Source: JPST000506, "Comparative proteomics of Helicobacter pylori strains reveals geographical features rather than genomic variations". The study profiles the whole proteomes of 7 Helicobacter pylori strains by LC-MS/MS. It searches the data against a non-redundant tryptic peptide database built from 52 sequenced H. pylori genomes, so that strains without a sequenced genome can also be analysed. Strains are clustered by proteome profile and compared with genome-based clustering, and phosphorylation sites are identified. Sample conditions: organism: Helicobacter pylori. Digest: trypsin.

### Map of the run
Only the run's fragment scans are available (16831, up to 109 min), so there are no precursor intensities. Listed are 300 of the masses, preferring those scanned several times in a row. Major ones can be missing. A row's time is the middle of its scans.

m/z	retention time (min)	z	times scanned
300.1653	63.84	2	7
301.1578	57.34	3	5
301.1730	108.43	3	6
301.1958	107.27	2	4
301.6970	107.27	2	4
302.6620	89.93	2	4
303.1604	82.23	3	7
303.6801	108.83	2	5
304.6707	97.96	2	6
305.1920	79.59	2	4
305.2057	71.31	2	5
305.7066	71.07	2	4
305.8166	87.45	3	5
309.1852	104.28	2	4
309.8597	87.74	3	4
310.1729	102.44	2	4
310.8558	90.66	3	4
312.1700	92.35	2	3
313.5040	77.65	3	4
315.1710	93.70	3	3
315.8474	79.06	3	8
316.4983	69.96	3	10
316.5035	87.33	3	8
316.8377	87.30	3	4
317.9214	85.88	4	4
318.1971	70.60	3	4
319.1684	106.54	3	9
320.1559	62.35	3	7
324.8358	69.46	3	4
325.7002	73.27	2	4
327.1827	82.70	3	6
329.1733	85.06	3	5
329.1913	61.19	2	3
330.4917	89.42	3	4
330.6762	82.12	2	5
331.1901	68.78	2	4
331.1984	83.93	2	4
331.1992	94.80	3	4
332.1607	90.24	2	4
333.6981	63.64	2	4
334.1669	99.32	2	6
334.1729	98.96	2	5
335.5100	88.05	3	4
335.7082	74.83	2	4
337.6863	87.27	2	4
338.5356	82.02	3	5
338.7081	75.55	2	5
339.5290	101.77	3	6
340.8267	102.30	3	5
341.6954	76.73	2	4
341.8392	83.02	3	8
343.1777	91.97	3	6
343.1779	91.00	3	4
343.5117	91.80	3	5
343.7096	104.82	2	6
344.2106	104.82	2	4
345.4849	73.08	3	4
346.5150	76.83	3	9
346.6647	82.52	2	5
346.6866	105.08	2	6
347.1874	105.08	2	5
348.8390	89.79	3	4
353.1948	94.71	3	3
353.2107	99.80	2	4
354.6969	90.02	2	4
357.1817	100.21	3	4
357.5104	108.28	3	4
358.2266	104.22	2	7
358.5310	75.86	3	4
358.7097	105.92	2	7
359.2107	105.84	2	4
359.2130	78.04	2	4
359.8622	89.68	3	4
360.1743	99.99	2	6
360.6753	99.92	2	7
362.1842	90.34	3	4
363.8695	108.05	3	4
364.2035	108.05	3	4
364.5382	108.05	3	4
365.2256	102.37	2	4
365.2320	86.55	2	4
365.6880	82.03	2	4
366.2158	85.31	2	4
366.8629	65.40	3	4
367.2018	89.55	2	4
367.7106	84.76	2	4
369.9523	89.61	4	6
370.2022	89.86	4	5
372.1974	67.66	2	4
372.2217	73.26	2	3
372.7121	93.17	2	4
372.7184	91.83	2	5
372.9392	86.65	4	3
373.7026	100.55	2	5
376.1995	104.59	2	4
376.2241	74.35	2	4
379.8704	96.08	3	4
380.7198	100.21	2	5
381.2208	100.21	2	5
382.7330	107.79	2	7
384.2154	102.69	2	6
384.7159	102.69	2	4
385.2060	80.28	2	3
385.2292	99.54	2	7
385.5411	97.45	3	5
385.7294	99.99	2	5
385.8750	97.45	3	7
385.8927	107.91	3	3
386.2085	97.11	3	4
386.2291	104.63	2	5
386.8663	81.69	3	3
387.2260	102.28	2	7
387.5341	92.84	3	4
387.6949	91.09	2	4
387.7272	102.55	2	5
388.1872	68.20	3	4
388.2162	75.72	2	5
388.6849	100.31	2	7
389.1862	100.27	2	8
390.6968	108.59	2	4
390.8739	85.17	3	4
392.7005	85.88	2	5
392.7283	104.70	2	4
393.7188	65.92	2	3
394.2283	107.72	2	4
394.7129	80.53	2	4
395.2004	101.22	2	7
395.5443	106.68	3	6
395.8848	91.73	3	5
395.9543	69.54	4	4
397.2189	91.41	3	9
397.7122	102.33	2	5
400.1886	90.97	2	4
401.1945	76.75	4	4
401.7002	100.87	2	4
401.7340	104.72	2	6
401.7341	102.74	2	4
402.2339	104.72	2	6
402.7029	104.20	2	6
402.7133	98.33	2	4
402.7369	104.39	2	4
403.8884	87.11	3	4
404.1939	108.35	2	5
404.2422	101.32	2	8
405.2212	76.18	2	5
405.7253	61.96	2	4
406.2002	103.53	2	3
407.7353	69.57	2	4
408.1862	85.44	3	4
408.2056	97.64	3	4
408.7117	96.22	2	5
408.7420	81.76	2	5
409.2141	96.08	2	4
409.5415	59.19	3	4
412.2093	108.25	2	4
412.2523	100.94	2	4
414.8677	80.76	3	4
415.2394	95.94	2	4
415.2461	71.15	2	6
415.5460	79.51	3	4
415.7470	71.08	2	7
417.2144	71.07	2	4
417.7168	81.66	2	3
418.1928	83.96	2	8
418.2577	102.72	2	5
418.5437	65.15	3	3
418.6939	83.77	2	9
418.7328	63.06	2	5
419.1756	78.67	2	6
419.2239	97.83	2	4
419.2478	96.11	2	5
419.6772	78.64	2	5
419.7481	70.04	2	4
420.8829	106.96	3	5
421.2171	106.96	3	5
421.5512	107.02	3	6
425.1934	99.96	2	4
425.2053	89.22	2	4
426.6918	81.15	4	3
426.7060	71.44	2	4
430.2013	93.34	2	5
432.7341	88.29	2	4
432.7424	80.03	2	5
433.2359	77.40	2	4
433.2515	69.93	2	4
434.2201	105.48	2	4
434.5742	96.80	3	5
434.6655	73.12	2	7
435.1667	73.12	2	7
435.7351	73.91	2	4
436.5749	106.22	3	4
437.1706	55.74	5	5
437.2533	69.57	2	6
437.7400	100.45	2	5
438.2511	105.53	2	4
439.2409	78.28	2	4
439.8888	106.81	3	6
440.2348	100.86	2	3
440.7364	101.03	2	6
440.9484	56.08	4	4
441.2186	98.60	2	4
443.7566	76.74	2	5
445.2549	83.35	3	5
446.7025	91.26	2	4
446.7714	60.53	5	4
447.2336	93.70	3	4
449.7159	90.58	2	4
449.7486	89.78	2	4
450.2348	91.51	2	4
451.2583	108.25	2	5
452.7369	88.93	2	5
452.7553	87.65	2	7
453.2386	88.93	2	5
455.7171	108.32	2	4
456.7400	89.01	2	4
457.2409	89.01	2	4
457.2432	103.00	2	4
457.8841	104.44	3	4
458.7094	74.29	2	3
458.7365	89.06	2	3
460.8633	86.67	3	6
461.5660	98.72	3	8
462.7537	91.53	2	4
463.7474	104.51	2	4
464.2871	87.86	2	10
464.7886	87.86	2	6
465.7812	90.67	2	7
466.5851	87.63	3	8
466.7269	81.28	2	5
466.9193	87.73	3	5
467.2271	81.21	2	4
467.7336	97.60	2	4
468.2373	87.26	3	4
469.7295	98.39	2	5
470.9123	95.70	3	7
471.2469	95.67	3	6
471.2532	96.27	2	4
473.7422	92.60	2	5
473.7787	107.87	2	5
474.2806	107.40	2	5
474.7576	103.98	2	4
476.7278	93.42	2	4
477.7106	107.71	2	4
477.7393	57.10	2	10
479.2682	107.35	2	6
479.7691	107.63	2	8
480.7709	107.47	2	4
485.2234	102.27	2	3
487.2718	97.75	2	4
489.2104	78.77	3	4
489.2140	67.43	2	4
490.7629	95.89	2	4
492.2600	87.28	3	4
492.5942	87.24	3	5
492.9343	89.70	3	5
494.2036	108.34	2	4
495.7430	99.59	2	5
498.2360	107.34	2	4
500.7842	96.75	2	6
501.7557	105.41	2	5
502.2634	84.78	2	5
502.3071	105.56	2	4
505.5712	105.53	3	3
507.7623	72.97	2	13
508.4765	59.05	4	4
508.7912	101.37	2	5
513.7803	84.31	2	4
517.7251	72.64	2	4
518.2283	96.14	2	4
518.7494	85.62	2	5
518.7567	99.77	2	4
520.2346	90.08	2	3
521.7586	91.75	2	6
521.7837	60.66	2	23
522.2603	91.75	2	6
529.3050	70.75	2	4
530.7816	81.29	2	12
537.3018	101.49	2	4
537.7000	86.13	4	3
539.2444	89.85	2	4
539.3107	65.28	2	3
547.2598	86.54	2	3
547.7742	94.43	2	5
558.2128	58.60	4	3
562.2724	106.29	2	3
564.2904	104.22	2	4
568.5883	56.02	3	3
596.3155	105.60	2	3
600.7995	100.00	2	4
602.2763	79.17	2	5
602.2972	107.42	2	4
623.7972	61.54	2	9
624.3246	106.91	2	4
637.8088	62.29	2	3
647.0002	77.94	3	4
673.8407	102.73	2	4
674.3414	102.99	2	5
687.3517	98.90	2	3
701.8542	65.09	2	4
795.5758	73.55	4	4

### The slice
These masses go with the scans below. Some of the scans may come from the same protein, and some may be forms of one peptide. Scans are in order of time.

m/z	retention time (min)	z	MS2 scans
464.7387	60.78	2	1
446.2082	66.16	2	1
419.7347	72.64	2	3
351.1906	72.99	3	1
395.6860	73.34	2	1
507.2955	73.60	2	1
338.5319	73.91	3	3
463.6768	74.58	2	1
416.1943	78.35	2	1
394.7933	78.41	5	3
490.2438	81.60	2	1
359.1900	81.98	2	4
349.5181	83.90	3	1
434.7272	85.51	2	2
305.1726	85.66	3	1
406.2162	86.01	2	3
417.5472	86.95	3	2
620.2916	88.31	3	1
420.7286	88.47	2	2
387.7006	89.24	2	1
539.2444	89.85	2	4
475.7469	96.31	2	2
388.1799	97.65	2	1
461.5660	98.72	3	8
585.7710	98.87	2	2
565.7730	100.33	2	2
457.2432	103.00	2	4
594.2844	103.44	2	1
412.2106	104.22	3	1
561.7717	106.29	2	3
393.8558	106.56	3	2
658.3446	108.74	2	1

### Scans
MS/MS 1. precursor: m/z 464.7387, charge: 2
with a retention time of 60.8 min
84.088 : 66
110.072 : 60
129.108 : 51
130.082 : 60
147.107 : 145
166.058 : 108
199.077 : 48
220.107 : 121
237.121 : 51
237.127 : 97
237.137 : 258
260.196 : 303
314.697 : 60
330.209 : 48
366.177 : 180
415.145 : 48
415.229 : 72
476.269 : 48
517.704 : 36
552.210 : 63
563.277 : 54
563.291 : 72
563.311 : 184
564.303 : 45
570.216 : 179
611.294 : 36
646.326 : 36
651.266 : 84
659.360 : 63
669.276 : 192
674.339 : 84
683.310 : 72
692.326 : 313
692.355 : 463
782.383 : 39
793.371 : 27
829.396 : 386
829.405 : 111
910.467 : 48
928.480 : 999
What each peak is:
ion	m/z
y2 +IK	260.196
y4 +SE	476.269
y5 +S	563.311
y6 +E	692.355
y7 +H	829.405
b2 +VH	237.137
b3 +E	366.177
b6 +SSE	669.276
b7 +I	782.383
y6-H2O	674.339
b6-H2O	651.266
Imm-H	110.072
Top hit: VHESSEIK
Estimated confidence: high
Other possibilities: none in contention
Protein: a variant or close relative of Sec-independent protein translocase protein TatA (tatA, A0A1Q9JBH0)

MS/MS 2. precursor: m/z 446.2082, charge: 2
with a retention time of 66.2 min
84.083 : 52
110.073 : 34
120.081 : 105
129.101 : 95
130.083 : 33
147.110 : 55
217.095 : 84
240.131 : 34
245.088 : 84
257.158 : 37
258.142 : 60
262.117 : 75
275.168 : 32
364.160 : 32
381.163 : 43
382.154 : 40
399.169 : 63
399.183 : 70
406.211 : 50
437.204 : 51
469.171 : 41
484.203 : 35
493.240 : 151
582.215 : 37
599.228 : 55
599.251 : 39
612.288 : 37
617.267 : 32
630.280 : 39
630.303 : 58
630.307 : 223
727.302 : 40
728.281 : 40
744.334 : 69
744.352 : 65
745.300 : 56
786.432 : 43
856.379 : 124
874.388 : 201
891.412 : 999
What each peak is:
ion	m/z
y2 +QK	275.168
y3 +M	406.211
y4 +S	493.240
y5 +H	630.303
y6 +N	744.352
b2 +FN	262.117
b3 +H	399.183
b6 +SMQ	745.300
y1-H2O	129.101
y2-H2O	257.158
y2-NH3	258.142
y5-H2O	612.288
y6-NH3(2+)	364.160
b2-NH3	245.088
b3-H2O	381.163
b3-NH3	382.154
b5-H2O	599.251
b6-H2O	727.302
b6-NH3	728.281
precursor-H2O(2+)	437.204
precursor	891.412
Imm-H	110.073
Imm-F	120.081
Top hit: FNHSMQK
Estimated confidence: high
Other possibilities: none in contention
Protein: Oxygen-insensitive NADPH nitroreductase (rdxA, Q9ZKP7)

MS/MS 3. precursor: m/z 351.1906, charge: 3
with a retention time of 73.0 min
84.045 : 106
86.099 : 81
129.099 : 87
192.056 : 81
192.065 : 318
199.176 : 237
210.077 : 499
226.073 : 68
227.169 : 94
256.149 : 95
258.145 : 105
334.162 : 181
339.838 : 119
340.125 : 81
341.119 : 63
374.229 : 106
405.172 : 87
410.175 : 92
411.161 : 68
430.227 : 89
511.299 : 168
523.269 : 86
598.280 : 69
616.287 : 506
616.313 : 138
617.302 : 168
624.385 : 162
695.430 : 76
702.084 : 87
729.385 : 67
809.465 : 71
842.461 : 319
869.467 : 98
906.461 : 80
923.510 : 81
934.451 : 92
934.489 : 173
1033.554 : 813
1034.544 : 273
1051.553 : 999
What each peak is:
ion	m/z
y4	511.299
y5 +L	624.385
y6 +A	695.430
y7 +N	809.465
y8 +N	923.510
y2-NH3	258.145
b3-NH3	340.125
b4-H2O	410.175
b4-NH3	411.161
b5-H2O	523.269
Imm-Q-NH3	84.045
Top hit: QNNALHVQK
Estimated confidence: high
Other possibilities: none in contention
Protein: a variant or close relative of Protein-L-isoaspartate O-methyltransferase (pcm, P56133)

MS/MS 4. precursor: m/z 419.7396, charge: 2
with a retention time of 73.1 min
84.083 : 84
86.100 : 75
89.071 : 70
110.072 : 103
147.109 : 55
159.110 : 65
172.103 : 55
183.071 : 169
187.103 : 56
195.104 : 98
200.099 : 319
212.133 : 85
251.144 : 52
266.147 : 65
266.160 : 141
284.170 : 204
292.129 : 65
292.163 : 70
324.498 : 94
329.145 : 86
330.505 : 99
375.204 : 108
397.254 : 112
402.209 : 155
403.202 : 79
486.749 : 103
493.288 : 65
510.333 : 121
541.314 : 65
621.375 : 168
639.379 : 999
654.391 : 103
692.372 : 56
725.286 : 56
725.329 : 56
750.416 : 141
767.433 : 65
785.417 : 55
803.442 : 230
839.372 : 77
What each peak is:
ion	m/z
y1 +K	147.109
y2 +H	284.170
y3 +I	397.254
y4 +I	510.333
y5 +E	639.379
y6 +Q	767.433
b2 +AQ	200.099
b3 +E	329.145
b6 +IIH	692.372
y2-H2O	266.160
y5-H2O	621.375
y6-NH3	750.416
Imm-H	110.072
Top hit: AQEIIHK
Estimated confidence: high
Other possibilities: none in contention
Protein: ABC transporter substrate-binding protein (F7218_00975, A0A7K1NYG6)

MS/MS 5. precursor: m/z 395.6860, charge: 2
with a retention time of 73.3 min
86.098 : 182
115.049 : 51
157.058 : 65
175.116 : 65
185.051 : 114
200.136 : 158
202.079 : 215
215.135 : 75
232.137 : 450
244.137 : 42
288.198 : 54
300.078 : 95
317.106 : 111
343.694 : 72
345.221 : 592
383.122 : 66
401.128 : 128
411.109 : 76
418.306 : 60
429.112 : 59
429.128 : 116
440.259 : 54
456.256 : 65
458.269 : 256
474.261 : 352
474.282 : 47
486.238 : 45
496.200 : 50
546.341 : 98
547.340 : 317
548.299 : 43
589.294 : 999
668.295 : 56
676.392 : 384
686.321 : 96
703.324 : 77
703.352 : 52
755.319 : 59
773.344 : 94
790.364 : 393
What each peak is:
ion	m/z
y1 +R	175.116
y2 +G	232.137
y3 +L	345.221
y4 +E	474.261
y5 +D	589.294
y6 +N	703.324
b2 +SN	202.079
b3 +D	317.106
y4-H2O	456.256
b2-NH3	185.051
b3-NH3	300.078
b4-NH3	429.128
Imm-L/I	86.098
Top hit: SNDELGR
Estimated confidence: high
Other possibilities: none in contention
Protein: Methyl-accepting chemotaxis protein TlpA (tlpA, A0AAE7PHF0)

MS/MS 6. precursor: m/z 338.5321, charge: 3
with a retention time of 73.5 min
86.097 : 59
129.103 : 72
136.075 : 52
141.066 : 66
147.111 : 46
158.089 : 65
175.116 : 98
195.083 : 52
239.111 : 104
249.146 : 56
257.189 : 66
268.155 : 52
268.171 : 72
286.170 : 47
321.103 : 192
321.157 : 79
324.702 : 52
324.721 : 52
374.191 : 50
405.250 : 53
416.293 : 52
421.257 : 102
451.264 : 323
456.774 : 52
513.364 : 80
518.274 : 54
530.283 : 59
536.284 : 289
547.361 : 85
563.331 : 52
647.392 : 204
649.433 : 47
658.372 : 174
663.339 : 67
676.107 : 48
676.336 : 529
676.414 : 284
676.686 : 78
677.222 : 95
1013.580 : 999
What each peak is:
ion	m/z
y1 +R	175.116
y3 +IY	451.264
y5 +PV	647.392
y7(2+) +HK	456.774
b2 +TH	239.111
b5 +KPV	563.331
b6 +I	676.414
y1-NH3	158.089
y2-NH3	321.157
Imm-L/I	86.097
Imm-Y	136.075
Top hit: THKPVIYR
Estimated confidence: high
Other possibilities: none in contention
Protein: Isoleucine--tRNA ligase (ileS, P56456)

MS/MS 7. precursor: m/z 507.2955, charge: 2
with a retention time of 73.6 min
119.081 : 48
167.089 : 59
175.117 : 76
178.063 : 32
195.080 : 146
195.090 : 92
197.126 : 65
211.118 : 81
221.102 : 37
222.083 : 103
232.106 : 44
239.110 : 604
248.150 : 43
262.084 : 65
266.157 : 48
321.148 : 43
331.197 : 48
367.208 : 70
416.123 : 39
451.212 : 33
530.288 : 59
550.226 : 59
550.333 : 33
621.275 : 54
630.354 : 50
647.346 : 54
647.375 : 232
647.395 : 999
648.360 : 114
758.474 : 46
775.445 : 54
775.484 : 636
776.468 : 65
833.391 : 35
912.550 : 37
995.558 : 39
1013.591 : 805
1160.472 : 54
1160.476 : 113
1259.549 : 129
Same neutral mass as scan 6, in a different charge state and at about the same time. Recurring here: that scan's b2, y1 and y5.
What each peak is:
ion	m/z
y1 +R	175.117
y4 +VIY	550.333
y5 +P	647.395
y6 +K	775.484
y7 +H	912.550
b2 +TH	239.110
b3 +K	367.208
y5-NH3	630.354
b2-H2O	221.102
a2	211.118
precursor	1013.591
Top hit: THKPVIYR
Estimated confidence: high
Other possibilities: none in contention
Protein: Isoleucine--tRNA ligase (ileS, P56456)

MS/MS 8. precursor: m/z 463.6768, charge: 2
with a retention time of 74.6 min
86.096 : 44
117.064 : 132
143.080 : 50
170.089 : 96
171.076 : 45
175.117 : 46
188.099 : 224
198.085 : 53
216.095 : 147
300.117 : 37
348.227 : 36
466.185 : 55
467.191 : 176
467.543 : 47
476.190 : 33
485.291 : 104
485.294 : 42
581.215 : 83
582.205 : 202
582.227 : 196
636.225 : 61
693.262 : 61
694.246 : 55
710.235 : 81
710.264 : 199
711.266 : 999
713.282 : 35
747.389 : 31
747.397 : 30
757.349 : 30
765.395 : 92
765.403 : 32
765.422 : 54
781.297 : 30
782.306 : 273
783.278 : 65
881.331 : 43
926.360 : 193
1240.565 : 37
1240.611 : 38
What each peak is: no assignments
Top hit: unassigned

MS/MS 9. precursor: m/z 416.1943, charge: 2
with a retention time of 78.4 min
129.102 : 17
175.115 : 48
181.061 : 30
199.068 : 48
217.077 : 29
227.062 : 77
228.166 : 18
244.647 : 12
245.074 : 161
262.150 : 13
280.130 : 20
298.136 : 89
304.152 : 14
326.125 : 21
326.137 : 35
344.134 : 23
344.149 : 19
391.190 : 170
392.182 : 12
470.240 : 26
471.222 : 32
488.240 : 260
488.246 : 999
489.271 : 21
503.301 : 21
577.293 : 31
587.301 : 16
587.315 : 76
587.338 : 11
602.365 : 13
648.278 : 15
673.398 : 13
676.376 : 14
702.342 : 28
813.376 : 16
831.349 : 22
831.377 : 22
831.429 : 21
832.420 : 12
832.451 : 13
What each peak is:
ion	m/z
y3 +SER	391.190
y4 +P	488.246
y5 +V	587.315
y6 +D	702.342
b2 +ED	245.074
b3 +V	344.149
y4-H2O	470.240
y4-NH3	471.222
b2-H2O	227.062
b3-H2O	326.137
Top hit: EDVPSER
Estimated confidence: high
Other possibilities: none in contention
Protein: Alpha-S1-casein (CSN1S1, P02662, Bos taurus), a common contaminant

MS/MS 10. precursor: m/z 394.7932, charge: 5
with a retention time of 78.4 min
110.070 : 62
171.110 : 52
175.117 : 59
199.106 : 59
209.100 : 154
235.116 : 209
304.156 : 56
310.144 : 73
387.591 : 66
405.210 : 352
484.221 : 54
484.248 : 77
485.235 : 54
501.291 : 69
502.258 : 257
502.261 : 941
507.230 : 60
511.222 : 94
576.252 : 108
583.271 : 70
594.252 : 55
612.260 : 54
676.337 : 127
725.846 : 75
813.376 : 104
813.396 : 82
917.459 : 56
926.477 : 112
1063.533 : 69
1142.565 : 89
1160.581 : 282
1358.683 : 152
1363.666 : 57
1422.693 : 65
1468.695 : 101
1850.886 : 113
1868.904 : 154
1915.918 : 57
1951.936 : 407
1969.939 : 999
What each peak is:
ion	m/z
y1 +R	175.117
y2 +E	304.156
y3 +T	405.210
y4 +P	502.261
y6 +SS	676.337
y7 +H	813.376
y8 +I	926.477
y9 +H	1063.533
y10 +P	1160.581
y12 +PT	1358.683
y17	1868.904
b14	1468.695
y4-H2O	484.248
y4-NH3	485.235
y10-H2O	1142.565
y17-H2O	1850.886
b5-H2O	507.230
b6-H2O	594.252
b13-H2O	1363.666
b14-H2O(2+)	725.846
precursor	1969.939
int PT	199.106
Imm-H	110.070
Top hit: TAHQSSPTPHIHSSPTER
Estimated confidence: high
Other possibilities: none in contention
Protein: Cell division protein FtsA (ftsA, A0AAE7TR08)

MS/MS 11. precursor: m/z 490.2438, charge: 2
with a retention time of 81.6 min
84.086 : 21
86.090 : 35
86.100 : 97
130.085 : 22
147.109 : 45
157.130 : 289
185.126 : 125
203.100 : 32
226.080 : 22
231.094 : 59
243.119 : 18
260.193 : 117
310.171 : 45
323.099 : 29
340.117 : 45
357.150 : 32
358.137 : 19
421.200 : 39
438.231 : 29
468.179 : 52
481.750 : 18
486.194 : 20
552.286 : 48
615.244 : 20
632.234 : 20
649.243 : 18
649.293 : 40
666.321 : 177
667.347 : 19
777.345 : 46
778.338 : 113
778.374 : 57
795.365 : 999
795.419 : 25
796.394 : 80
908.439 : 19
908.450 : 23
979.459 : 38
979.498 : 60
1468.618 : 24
What each peak is:
ion	m/z
y2 +YK	310.171
y3 +Q	438.231
y4 +N	552.286
y5 +N	666.321
y6 +E	795.365
y7 +I	908.450
b2 +AI	185.126
y1-NH3	130.085
y3-NH3	421.200
y5-NH3	649.293
y6-H2O	777.345
y6-NH3	778.338
int NNQ	357.150
int ENN	358.137
int ENNQ	486.194
Top hit: AIENNQYK
Estimated confidence: high
Other possibilities: none in contention
Protein: Flagellar biosynthesis anti-sigma factor FlgM (EGW01_02495, A0A1V3AU39)

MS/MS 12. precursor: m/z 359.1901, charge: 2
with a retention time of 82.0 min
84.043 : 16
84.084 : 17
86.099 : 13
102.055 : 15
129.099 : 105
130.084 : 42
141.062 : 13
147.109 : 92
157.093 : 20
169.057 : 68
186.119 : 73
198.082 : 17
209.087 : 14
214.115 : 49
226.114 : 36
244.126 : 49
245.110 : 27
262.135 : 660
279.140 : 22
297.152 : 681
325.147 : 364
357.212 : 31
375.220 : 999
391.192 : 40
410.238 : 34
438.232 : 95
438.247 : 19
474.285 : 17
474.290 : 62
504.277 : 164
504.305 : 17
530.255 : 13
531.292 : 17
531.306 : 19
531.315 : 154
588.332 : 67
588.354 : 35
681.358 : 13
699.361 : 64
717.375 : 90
What each peak is:
ion	m/z
y1 +K	147.109
y2 +D	262.135
y3 +L	375.220
y4 +V	474.290
y5 +G	531.315
y6 +G	588.332
y1-NH3	130.084
y2-H2O	244.126
y2-NH3	245.110
y3-H2O	357.212
b2-H2O	169.057
b4-H2O	325.147
b5-H2O	438.232
a1	102.055
precursor	717.375
Imm-E-H2O	84.043
Imm-L/I	86.099
Top hit: EGGVLDK
Estimated confidence: high
Other possibilities: none in contention
Protein: ATP synthase subunit beta (atpD, P55988)

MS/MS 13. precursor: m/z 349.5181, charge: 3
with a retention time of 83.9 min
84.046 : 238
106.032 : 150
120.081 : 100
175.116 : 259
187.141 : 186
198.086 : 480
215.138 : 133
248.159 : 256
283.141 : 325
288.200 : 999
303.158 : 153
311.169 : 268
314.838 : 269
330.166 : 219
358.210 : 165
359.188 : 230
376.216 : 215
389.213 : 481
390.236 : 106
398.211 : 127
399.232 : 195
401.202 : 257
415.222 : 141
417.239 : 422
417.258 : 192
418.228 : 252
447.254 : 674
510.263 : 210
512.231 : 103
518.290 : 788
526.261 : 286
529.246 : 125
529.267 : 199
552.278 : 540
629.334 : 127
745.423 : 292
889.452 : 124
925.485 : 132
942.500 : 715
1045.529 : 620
What each peak is:
ion	m/z
y2 +TK	248.159
y3 +Q	376.216
y4 +A	447.254
y5 +A	518.290
b2 +TL	215.138
b3 +D	330.166
b4 +A	401.202
y3-H2O	358.210
y3-NH3	359.188
b5-NH3	512.231
a2	187.141
Imm-Q-NH3	84.046
Top hit: TLDAQAAQTK
Estimated confidence: high
Other possibilities: none in contention
Protein: Sec-independent protein translocase protein TatA (tatA, A0A1Q9JBH0)

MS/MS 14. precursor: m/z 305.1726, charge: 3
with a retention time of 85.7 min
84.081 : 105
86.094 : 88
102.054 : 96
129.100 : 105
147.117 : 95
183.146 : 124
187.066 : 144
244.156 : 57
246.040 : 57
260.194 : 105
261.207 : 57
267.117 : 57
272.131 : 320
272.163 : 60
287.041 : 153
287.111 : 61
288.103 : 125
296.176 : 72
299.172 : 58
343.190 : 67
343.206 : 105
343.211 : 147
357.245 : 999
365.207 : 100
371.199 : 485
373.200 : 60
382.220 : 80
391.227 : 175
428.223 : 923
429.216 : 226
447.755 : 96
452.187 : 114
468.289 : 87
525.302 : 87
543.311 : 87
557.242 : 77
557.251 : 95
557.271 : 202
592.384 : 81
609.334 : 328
What each peak is:
ion	m/z
y2 +LK	260.194
y3 +P	357.245
y5 +GE	543.311
y5(2+)	272.163
b2 +RD	272.131
b3 +V	371.199
b4 +G	428.223
b5 +E	557.271
y1-H2O	129.100
y4-H2O	468.289
y5-H2O	525.302
a3	343.211
precursor-H2O(3+)	299.172
Imm-K-NH3	84.081
Imm-L/I	86.094
Imm-E	102.054
Top hit: RDVGEPLK
Estimated confidence: high
Other possibilities: none in contention
Protein: Disulfide bond formation protein B (HGK51_02920, A0ABD7CBW6)

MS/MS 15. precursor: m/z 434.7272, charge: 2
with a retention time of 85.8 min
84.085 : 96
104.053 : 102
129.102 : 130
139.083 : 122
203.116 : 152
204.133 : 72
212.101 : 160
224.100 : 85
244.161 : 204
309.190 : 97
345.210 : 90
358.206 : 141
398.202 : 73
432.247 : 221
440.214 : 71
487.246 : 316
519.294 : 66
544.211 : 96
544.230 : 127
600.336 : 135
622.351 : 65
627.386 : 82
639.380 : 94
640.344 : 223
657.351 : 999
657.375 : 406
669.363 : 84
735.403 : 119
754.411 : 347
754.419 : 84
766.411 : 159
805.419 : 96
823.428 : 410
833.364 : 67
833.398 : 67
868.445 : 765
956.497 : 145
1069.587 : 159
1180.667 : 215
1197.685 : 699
What each peak is:
ion	m/z
y2 +PK	244.161
y3 +N	358.206
y4 +E	487.246
y5 +L	600.336
y6 +G	657.351
y7 +P	754.411
b2 +(cam)-GP	212.101
y1-H2O	129.102
precursor	868.445
Top hit: (cam)-GPGLENPK
Estimated confidence: medium
Other possibilities: none in contention
Protein: Aspartate--tRNA(Asp/Asn) ligase (aspS, A0A7K1P144), if the peptide is right

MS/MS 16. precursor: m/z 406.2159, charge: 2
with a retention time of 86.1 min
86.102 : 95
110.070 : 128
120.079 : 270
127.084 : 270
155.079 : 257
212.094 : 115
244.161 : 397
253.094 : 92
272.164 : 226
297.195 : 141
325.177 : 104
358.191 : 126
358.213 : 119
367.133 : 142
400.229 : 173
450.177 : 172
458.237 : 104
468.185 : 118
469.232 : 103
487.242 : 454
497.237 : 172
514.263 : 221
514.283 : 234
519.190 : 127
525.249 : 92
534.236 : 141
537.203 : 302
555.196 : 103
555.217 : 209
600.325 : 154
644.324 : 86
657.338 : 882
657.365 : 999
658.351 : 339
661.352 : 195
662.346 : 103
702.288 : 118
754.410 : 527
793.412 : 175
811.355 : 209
What each peak is:
ion	m/z
y2 +PK	244.161
y4 +EN	487.242
y5 +L	600.325
y6 +G	657.338
b2 +GP	155.079
b4 +GL	325.177
y4-H2O	469.232
a2	127.084
Top hit: GPGLENPK
Estimated confidence: high
Other possibilities: none in contention
Protein: Aspartate--tRNA(Asp/Asn) ligase (aspS, A0A7K1P144)

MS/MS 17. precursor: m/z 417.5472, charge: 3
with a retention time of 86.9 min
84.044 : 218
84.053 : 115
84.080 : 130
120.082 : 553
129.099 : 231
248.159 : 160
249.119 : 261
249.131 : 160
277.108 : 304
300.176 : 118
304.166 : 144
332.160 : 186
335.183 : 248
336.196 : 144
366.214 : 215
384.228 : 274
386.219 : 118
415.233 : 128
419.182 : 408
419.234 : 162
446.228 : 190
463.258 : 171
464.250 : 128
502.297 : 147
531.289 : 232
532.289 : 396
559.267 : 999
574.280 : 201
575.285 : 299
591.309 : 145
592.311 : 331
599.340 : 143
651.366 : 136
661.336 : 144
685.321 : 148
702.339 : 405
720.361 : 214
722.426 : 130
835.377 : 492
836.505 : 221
What each peak is:
ion	m/z
y2 +TK	248.159
y4 +QS	463.258
y5 +Q	591.309
y6 +E	720.361
b4	384.228
b5 +F	531.289
y4-NH3	446.228
y5-NH3	574.280
y6-H2O	702.339
b4-H2O	366.214
int PSF	332.160
Imm-E-H2O	84.044
Imm-K-NH3	84.080
Imm-F	120.082
Top hit: KAPSFEQQSTK
Estimated confidence: high
Other possibilities: none in contention
Protein: ATP synthase subunit beta (atpD, P55988)

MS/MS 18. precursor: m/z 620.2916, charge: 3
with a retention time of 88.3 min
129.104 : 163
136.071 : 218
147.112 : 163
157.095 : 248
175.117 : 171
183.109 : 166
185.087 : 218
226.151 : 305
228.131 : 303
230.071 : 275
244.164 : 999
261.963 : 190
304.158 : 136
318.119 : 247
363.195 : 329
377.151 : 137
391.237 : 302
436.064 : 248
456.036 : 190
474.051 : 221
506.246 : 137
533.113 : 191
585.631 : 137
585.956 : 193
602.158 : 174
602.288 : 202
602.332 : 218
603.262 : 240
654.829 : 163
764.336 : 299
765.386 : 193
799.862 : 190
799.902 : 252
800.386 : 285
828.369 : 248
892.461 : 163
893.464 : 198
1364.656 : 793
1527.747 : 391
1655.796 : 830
What each peak is: no assignments
Top hit: unknown

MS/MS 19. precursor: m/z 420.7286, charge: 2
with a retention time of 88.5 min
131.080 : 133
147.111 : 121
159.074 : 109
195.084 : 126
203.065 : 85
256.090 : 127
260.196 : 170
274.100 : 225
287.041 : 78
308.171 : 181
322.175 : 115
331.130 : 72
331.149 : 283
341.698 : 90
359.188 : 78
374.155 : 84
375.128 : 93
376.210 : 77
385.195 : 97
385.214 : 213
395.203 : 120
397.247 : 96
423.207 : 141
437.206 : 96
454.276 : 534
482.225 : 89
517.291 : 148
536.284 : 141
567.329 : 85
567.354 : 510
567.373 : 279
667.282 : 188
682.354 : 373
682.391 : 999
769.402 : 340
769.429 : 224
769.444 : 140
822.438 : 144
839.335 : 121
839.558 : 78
What each peak is:
ion	m/z
y1 +K	147.111
y2 +L	260.196
y4 +GH	454.276
y5 +L	567.354
y6 +D	682.391
y6(2+)	341.698
y7 +S	769.429
y7(2+)	385.214
b2 +AS	159.074
b3 +D	274.100
y7-H2O(2+)	376.210
b3-H2O	256.090
a2	131.080
int SD	203.065
int LGH	308.171
Top hit: ASDLGHLK
Estimated confidence: high
Other possibilities: none in contention
Protein: Biotin carboxyl carrier protein of acetyl-CoA carboxylase (AA973_04810, A0A1A9H927)

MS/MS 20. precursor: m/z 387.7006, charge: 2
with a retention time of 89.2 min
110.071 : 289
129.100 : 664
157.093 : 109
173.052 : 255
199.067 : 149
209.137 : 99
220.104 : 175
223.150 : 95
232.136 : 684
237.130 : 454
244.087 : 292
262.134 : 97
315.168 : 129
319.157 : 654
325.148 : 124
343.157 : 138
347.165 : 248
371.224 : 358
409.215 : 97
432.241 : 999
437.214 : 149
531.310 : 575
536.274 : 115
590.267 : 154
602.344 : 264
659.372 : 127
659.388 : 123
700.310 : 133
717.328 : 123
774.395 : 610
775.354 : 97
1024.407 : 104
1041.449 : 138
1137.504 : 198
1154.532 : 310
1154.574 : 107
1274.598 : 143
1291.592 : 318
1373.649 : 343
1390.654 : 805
What each peak is: no assignments
Top hit: unassigned

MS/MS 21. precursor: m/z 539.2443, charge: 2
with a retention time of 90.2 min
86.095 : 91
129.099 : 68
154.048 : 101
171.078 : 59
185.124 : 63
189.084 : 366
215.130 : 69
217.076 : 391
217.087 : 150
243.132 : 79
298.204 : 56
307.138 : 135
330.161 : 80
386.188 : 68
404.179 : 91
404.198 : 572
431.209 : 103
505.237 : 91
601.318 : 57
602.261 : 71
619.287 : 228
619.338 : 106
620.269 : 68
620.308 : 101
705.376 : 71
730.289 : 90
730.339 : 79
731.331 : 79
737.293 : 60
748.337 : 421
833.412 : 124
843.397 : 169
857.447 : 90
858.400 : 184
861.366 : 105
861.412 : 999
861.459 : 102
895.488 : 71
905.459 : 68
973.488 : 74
What each peak is:
ion	m/z
y2 +C(cam)K	307.138
y3 +P	404.198
y4 +T	505.237
y5 +N	619.287
y6 +E	748.337
y7 +L	861.412
y7(2+)	431.209
b3 +SEL	330.161
y3-H2O	386.188
y5-NH3	602.261
y7-H2O	843.397
a2	189.084
int EL	243.132
Imm-L/I	86.095
Top hit: SELENTPC(cam)K
Estimated confidence: high
Other possibilities: none in contention
Protein: Isoleucine--tRNA ligase (ileS, P56456)

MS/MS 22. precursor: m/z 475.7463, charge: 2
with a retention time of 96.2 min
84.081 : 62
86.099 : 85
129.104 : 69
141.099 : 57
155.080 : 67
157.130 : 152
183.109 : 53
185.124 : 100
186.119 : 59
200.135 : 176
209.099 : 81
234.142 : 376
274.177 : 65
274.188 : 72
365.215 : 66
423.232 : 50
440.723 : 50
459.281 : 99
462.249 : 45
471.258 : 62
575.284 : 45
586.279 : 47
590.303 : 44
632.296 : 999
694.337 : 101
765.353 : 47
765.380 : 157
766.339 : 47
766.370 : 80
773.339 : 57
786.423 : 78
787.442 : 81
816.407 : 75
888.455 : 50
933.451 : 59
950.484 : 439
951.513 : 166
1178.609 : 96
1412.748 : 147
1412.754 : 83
What each peak is:
ion	m/z
y3 +AFK	365.215
y6 +VDD	694.337
y7 +A	765.380
b1 +(cam)-K	186.119
b4 +AVD	471.258
b5 +D	586.279
precursor	950.484
Imm-K-NH3	84.081
Top hit: (cam)-KAVDDAFK
Estimated confidence: very low
Other possibilities: K(cam)AVDDAFK [very low]
Same sequence; the site is what is uncertain.
Protein: Small ribosomal subunit protein uS5 (rpsE, P66572), if the peptide is right

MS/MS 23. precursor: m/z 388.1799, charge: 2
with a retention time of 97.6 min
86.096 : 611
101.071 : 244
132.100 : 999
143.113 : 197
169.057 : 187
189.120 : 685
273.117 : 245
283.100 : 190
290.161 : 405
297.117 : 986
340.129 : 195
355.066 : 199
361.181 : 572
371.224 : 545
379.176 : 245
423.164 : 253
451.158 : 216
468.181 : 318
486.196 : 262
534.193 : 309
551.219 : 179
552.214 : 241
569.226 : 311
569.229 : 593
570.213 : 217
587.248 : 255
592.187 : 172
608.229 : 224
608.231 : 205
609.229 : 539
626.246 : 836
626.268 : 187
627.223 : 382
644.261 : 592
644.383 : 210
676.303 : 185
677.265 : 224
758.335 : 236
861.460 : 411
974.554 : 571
What each peak is:
ion	m/z
y1 +L	132.100
y2 +G	189.120
b5	486.196
b6 +T	587.248
b7 +G	644.261
b2-H2O	169.057
b3-H2O	297.117
b5-H2O	468.181
b6-H2O	569.229
b6-NH3	570.213
b7-H2O	626.246
precursor-H2O(2+)	379.176
int GNT	273.117
Imm-L/I	86.096
Imm-Q	101.071
Top hit: EGQGNTGL
Estimated confidence: fairly high
Other possibilities: none in contention
Protein: LPP20 family lipoprotein (ECC12_00550, A0A438QEL2)

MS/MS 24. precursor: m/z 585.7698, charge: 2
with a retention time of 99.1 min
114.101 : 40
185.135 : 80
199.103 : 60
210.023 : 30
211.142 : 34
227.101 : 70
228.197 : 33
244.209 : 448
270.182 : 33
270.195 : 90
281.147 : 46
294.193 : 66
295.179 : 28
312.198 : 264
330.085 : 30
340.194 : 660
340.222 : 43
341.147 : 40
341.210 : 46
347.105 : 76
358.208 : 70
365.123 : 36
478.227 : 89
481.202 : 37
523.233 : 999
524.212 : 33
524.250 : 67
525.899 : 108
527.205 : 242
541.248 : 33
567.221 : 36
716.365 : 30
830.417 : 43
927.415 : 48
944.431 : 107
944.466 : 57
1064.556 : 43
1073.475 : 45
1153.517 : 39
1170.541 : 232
What each peak is:
ion	m/z
y6	716.365
y9 +NGG	944.431
y10 +E	1073.475
b2 +PE	227.101
b3 +N	341.147
y9-NH3	927.415
a2	199.103
Top hit: PENGGPTNEQK
Estimated confidence: low
Other possibilities: none in contention
Protein: Probable tautomerase HP_0924 (HP_0924, O25581) (or a close relative), if the peptide is right

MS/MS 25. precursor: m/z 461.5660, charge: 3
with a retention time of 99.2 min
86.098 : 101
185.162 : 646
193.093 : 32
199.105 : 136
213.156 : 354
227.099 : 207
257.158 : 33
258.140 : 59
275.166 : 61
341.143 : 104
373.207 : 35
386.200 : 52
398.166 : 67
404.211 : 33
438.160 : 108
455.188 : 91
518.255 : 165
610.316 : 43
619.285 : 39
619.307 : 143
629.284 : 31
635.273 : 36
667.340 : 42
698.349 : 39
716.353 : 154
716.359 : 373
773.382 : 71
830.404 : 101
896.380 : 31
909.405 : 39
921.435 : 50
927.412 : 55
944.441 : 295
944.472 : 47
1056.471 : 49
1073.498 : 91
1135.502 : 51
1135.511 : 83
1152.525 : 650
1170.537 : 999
What each peak is:
ion	m/z
y2 +QK	275.166
y3 +E	404.211
y4 +N	518.255
y5 +T	619.307
y6 +P	716.359
y7 +G	773.382
y8 +G	830.404
y9 +N	944.441
y10 +E	1073.498
y11 +P	1170.537
b2 +LV	213.156
b6	610.316
b7 +G	667.340
y3-H2O	386.200
y6-H2O	698.349
y9-NH3	927.412
y10-NH3	1056.471
y11-H2O	1152.525
a2	185.162
int PEN	341.143
int PENG	398.166
int PENGG	455.188
Imm-L/I	86.098
Top hit: LVPENGGPTNEQK
Estimated confidence: high
Other possibilities: none in contention
Protein: Probable tautomerase HP_0924 (HP_0924, O25581) (or a close relative)

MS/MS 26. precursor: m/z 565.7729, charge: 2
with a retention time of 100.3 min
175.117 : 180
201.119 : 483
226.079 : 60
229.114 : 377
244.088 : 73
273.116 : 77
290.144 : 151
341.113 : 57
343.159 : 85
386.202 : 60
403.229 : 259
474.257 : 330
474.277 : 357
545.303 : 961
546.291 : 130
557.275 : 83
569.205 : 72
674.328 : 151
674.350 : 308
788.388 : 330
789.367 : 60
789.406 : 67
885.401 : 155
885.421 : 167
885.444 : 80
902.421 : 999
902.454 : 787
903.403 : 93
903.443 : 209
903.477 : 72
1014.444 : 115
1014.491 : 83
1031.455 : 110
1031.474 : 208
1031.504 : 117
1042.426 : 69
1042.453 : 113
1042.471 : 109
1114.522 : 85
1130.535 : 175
What each peak is:
ion	m/z
y1 +R	175.117
y2 +D	290.144
y3 +L	403.229
y5 +AA	545.303
y6 +E	674.350
y7 +N	788.388
y8 +N	902.421
y9 +E	1031.474
b2 +VE	229.114
b3 +N	343.159
y2-NH3	273.116
y3-NH3	386.202
y8-NH3	885.401
y9-NH3	1014.444
precursor	1130.535
Top hit: VENNEAALDR
Estimated confidence: high
Other possibilities: none in contention
Protein: Flagellar biosynthesis anti-sigma factor FlgM (EGW01_02495, A0A1V3AU39)

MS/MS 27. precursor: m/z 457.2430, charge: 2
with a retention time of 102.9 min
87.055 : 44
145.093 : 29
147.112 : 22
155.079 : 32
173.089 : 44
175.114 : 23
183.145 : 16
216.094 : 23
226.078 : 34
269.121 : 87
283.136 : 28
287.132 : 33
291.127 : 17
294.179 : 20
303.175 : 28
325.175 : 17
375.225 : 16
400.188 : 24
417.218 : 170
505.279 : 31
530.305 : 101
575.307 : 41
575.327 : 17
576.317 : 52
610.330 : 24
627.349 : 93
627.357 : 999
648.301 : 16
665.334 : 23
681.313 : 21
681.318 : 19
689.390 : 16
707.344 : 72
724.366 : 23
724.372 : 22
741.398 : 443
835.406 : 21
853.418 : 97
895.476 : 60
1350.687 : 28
What each peak is:
ion	m/z
y2 +QR	303.175
y3 +N	417.218
y4 +L	530.305
y5 +P	627.357
y6 +N	741.398
b2 +AT	173.089
b3 +N	287.132
y3-NH3	400.188
y5-NH3	610.330
y6-NH3	724.372
b2-H2O	155.079
b3-H2O	269.121
Imm-N	87.055
Top hit: ATNPLNQR
Estimated confidence: high
Other possibilities: none in contention
Protein: Isoleucine--tRNA ligase (ileS, P56456)

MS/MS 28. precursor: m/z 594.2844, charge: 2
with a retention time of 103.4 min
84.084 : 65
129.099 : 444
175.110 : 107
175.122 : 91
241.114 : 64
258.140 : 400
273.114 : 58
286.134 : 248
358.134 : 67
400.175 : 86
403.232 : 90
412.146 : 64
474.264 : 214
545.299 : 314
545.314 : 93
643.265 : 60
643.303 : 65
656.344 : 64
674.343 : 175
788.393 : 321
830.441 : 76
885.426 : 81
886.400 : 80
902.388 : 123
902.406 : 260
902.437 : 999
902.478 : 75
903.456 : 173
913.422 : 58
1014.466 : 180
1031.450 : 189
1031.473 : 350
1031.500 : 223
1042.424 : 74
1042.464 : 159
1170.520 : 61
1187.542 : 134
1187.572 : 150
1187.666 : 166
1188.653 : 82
Compared with scan 26, this peptide measures about 57.02 Da heavier. Recurring here: scan 26's y1, y3, y5, y6, y7, y8 and y9. Moved by the same mass: scan 26's b2 to 286.134.
What each peak is:
ion	m/z
y1 +R	175.122
y3 +LD	403.232
y4 +A	474.264
y5 +A	545.299
y6 +E	674.343
y7 +N	788.393
y8 +N	902.437
y9 +E	1031.473
b2 +(cam)-VE	286.134
b5 +NNE	643.265
y2-NH3	273.114
y6-H2O	656.344
y9-NH3	1014.466
a2	258.140
int ENN	358.134
Top hit: (cam)-VENNEAALDR
Estimated confidence: fairly high
Other possibilities: none in contention
Protein: Flagellar biosynthesis anti-sigma factor FlgM (EGW01_02495, A0A1V3AU39)

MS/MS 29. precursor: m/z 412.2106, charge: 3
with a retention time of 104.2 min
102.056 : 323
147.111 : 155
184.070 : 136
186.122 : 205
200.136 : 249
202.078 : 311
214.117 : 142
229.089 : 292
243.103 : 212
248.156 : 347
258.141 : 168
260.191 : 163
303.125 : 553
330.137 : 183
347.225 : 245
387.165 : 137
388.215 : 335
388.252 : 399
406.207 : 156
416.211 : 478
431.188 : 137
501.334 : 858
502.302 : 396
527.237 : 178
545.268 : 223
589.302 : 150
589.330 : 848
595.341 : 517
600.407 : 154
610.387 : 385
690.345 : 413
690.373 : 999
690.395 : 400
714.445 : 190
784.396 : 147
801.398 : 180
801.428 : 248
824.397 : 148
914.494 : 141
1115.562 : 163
What each peak is:
ion	m/z
y1 +K	147.111
y2 +I	260.191
y3 +Q	388.252
y4 +N	502.302
y5 +S	589.330
y6 +T	690.373
b3 +TSN	303.125
b4 +I	416.211
y7-H2O	801.398
y8-H2O	914.494
y10-H2O	1115.562
b5-H2O	527.237
a4	388.215
precursor-H2O(3+)	406.207
int SNQ	330.137
int TSNQ	431.188
Top hit: TSNIETSNQIK
Estimated confidence: high
Other possibilities: none in contention
Protein: DUF874 family protein (EC574_04685, A0A438ZIH8)

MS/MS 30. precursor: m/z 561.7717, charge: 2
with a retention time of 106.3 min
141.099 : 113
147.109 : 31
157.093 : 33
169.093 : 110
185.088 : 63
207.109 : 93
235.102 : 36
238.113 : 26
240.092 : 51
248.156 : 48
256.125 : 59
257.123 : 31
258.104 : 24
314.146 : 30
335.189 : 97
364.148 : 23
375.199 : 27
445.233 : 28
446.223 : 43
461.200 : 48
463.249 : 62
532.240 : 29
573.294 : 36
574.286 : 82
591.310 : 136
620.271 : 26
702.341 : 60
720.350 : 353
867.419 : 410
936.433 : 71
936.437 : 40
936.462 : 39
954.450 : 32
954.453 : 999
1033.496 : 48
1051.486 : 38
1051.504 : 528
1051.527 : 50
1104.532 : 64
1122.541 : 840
Relative to scan 17, the neutral mass is about 128.09 Da lighter. Shared peaks include that scan's y2, y4, y5 and y6.
What each peak is:
ion	m/z
y2 +TK	248.156
y3 +S	335.189
y4 +Q	463.249
y5 +Q	591.310
y6 +E	720.350
y7 +F	867.419
y8 +S	954.453
y9 +P	1051.504
b3 +APS	256.125
b5 +FE	532.240
y4-H2O	445.233
y4-NH3	446.223
y5-H2O	573.294
y5-NH3	574.286
y6-H2O	702.341
y8-H2O	936.437
y9-H2O	1033.496
precursor	1122.541
int QQ	257.123
int SFE	364.148
int PSFE	461.200
Top hit: APSFEQQSTK
Estimated confidence: high
Other possibilities: none in contention
Protein: ATP synthase subunit beta (atpD, P55988)

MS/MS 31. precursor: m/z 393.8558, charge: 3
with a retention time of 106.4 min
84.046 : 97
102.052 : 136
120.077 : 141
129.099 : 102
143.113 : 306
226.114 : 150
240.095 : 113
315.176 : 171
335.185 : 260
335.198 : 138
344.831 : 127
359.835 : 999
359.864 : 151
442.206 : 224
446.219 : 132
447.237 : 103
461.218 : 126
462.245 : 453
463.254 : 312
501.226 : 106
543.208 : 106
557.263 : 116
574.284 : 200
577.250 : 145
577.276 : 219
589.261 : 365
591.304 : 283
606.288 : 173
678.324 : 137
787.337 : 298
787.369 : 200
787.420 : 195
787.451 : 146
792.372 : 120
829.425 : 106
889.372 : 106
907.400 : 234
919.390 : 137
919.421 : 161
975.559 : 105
What each peak is:
ion	m/z
y3 +STK	335.198
y4 +Q	463.254
y5 +Q	591.304
b2 +(cam)-AP	226.114
b5 +SFE	589.261
y4-NH3	446.219
y5-NH3	574.284
b4-H2O	442.206
Imm-E-H2O	84.046
Top hit: (cam)-APSFEQQSTK
Estimated confidence: low
Other possibilities: none in contention
Protein: ATP synthase subunit beta (atpD, P55988), if the peptide is right

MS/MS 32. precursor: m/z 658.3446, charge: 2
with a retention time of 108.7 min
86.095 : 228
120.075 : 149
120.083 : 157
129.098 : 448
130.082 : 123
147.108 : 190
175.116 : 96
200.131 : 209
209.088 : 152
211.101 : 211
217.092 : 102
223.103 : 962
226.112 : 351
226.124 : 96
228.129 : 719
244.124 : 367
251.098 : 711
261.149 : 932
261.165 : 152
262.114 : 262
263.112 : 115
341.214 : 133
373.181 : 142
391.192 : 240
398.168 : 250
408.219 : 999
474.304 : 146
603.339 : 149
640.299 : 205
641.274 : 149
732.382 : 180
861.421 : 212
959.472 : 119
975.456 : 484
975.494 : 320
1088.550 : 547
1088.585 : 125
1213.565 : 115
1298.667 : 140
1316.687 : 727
What each peak is:
ion	m/z
y4	474.304
y5 +E	603.339
y6 +E	732.382
y7 +E	861.421
y8 +N	975.456
y9 +I	1088.550
b2 +IN	228.129
b3 +I	341.214
Imm-L/I	86.095
Top hit: ININEEEAQKK
Estimated confidence: high
Other possibilities: none in contention
Protein: Aspartate--tRNA(Asp/Asn) ligase (aspS, A0A7K1P144)

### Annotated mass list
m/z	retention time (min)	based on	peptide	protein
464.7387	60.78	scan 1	VHESSEIK	a variant or close relative of tatA
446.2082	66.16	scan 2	FNHSMQK	rdxA
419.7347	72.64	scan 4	AQEIIHK	ABC transporter substrate-binding protein (A0A7K1NYG6)
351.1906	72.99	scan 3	QNNALHVQK	a variant or close relative of pcm
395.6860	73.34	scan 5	SNDELGR	tlpA
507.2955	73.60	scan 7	THKPVIYR	ileS
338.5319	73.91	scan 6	THKPVIYR	ileS
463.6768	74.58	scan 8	unknown	-
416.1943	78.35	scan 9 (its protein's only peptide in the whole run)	EDVPSER	CSN1S1 of Bos taurus, a contaminant (rests on one peptide)
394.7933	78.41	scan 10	TAHQSSPTPHIHSSPTER	ftsA
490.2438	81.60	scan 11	AIENNQYK	Flagellar biosynthesis anti-sigma factor FlgM (A0A1V3AU39)
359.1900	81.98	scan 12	EGGVLDK	atpD
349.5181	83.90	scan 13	TLDAQAAQTK	tatA
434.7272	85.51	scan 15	(cam)-GPGLENPK (uncertain)	aspS, if the peptide is right
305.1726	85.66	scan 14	RDVGEPLK	Disulfide bond formation protein B (A0ABD7CBW6)
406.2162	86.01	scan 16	GPGLENPK	aspS
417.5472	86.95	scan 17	KAPSFEQQSTK	atpD
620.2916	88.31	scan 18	unknown	-
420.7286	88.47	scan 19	ASDLGHLK	Biotin carboxyl carrier protein of acetyl-CoA carboxylase (A0A1A9H927)
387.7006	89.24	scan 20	unknown	-
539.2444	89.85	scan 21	SELENTPC(cam)K	ileS
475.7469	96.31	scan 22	(cam)-KAVDDAFK (only a guess)	rpsE, if the peptide is right
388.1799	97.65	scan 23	EGQGNTGL	LPP20 family lipoprotein (A0A438QEL2)
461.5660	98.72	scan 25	LVPENGGPTNEQK	HP_0924 (or a close relative)
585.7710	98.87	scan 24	PENGGPTNEQK (uncertain)	HP_0924 (or a close relative), if the peptide is right
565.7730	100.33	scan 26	VENNEAALDR	Flagellar biosynthesis anti-sigma factor FlgM (A0A1V3AU39)
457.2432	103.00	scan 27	ATNPLNQR	ileS
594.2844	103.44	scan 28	(cam)-VENNEAALDR	Flagellar biosynthesis anti-sigma factor FlgM (A0A1V3AU39)
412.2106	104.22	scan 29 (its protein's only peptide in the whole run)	TSNIETSNQIK	DUF874 family protein (A0A438ZIH8) (rests on one peptide)
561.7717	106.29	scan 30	APSFEQQSTK	atpD
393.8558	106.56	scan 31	(cam)-APSFEQQSTK (only a guess)	atpD, if the peptide is right
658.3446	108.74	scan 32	ININEEEAQKK	aspS

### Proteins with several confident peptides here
- Scans 1 and 13: 2 peptides of Sec-independent protein translocase protein TatA (tatA, A0A1Q9JBH0) or of its close relatives.
- Scans 6, 7, 21 and 27: 3 peptides of Isoleucine--tRNA ligase (ileS, P56456). These scans cover residues 297-304, 404-411 and 903-911 of its 920 residues.
- Scans 11, 26 and 28: 2 peptides of Flagellar biosynthesis anti-sigma factor FlgM (EGW01_02495, A0A1V3AU39). These scans cover residues 35-44 and 51-58 of its 76 residues.
- Scans 12, 17 and 30: 3 peptides of ATP synthase subunit beta (atpD, P55988). These scans cover residues 118-128 and 201-207 of its 469 residues. Scan 31 may belong here too.
- Scans 16 and 32: 2 peptides of Aspartate--tRNA(Asp/Asn) ligase (aspS, A0A7K1P144). These scans cover residues 78-85 and 495-505 of its 577 residues. Scan 15 may belong here too.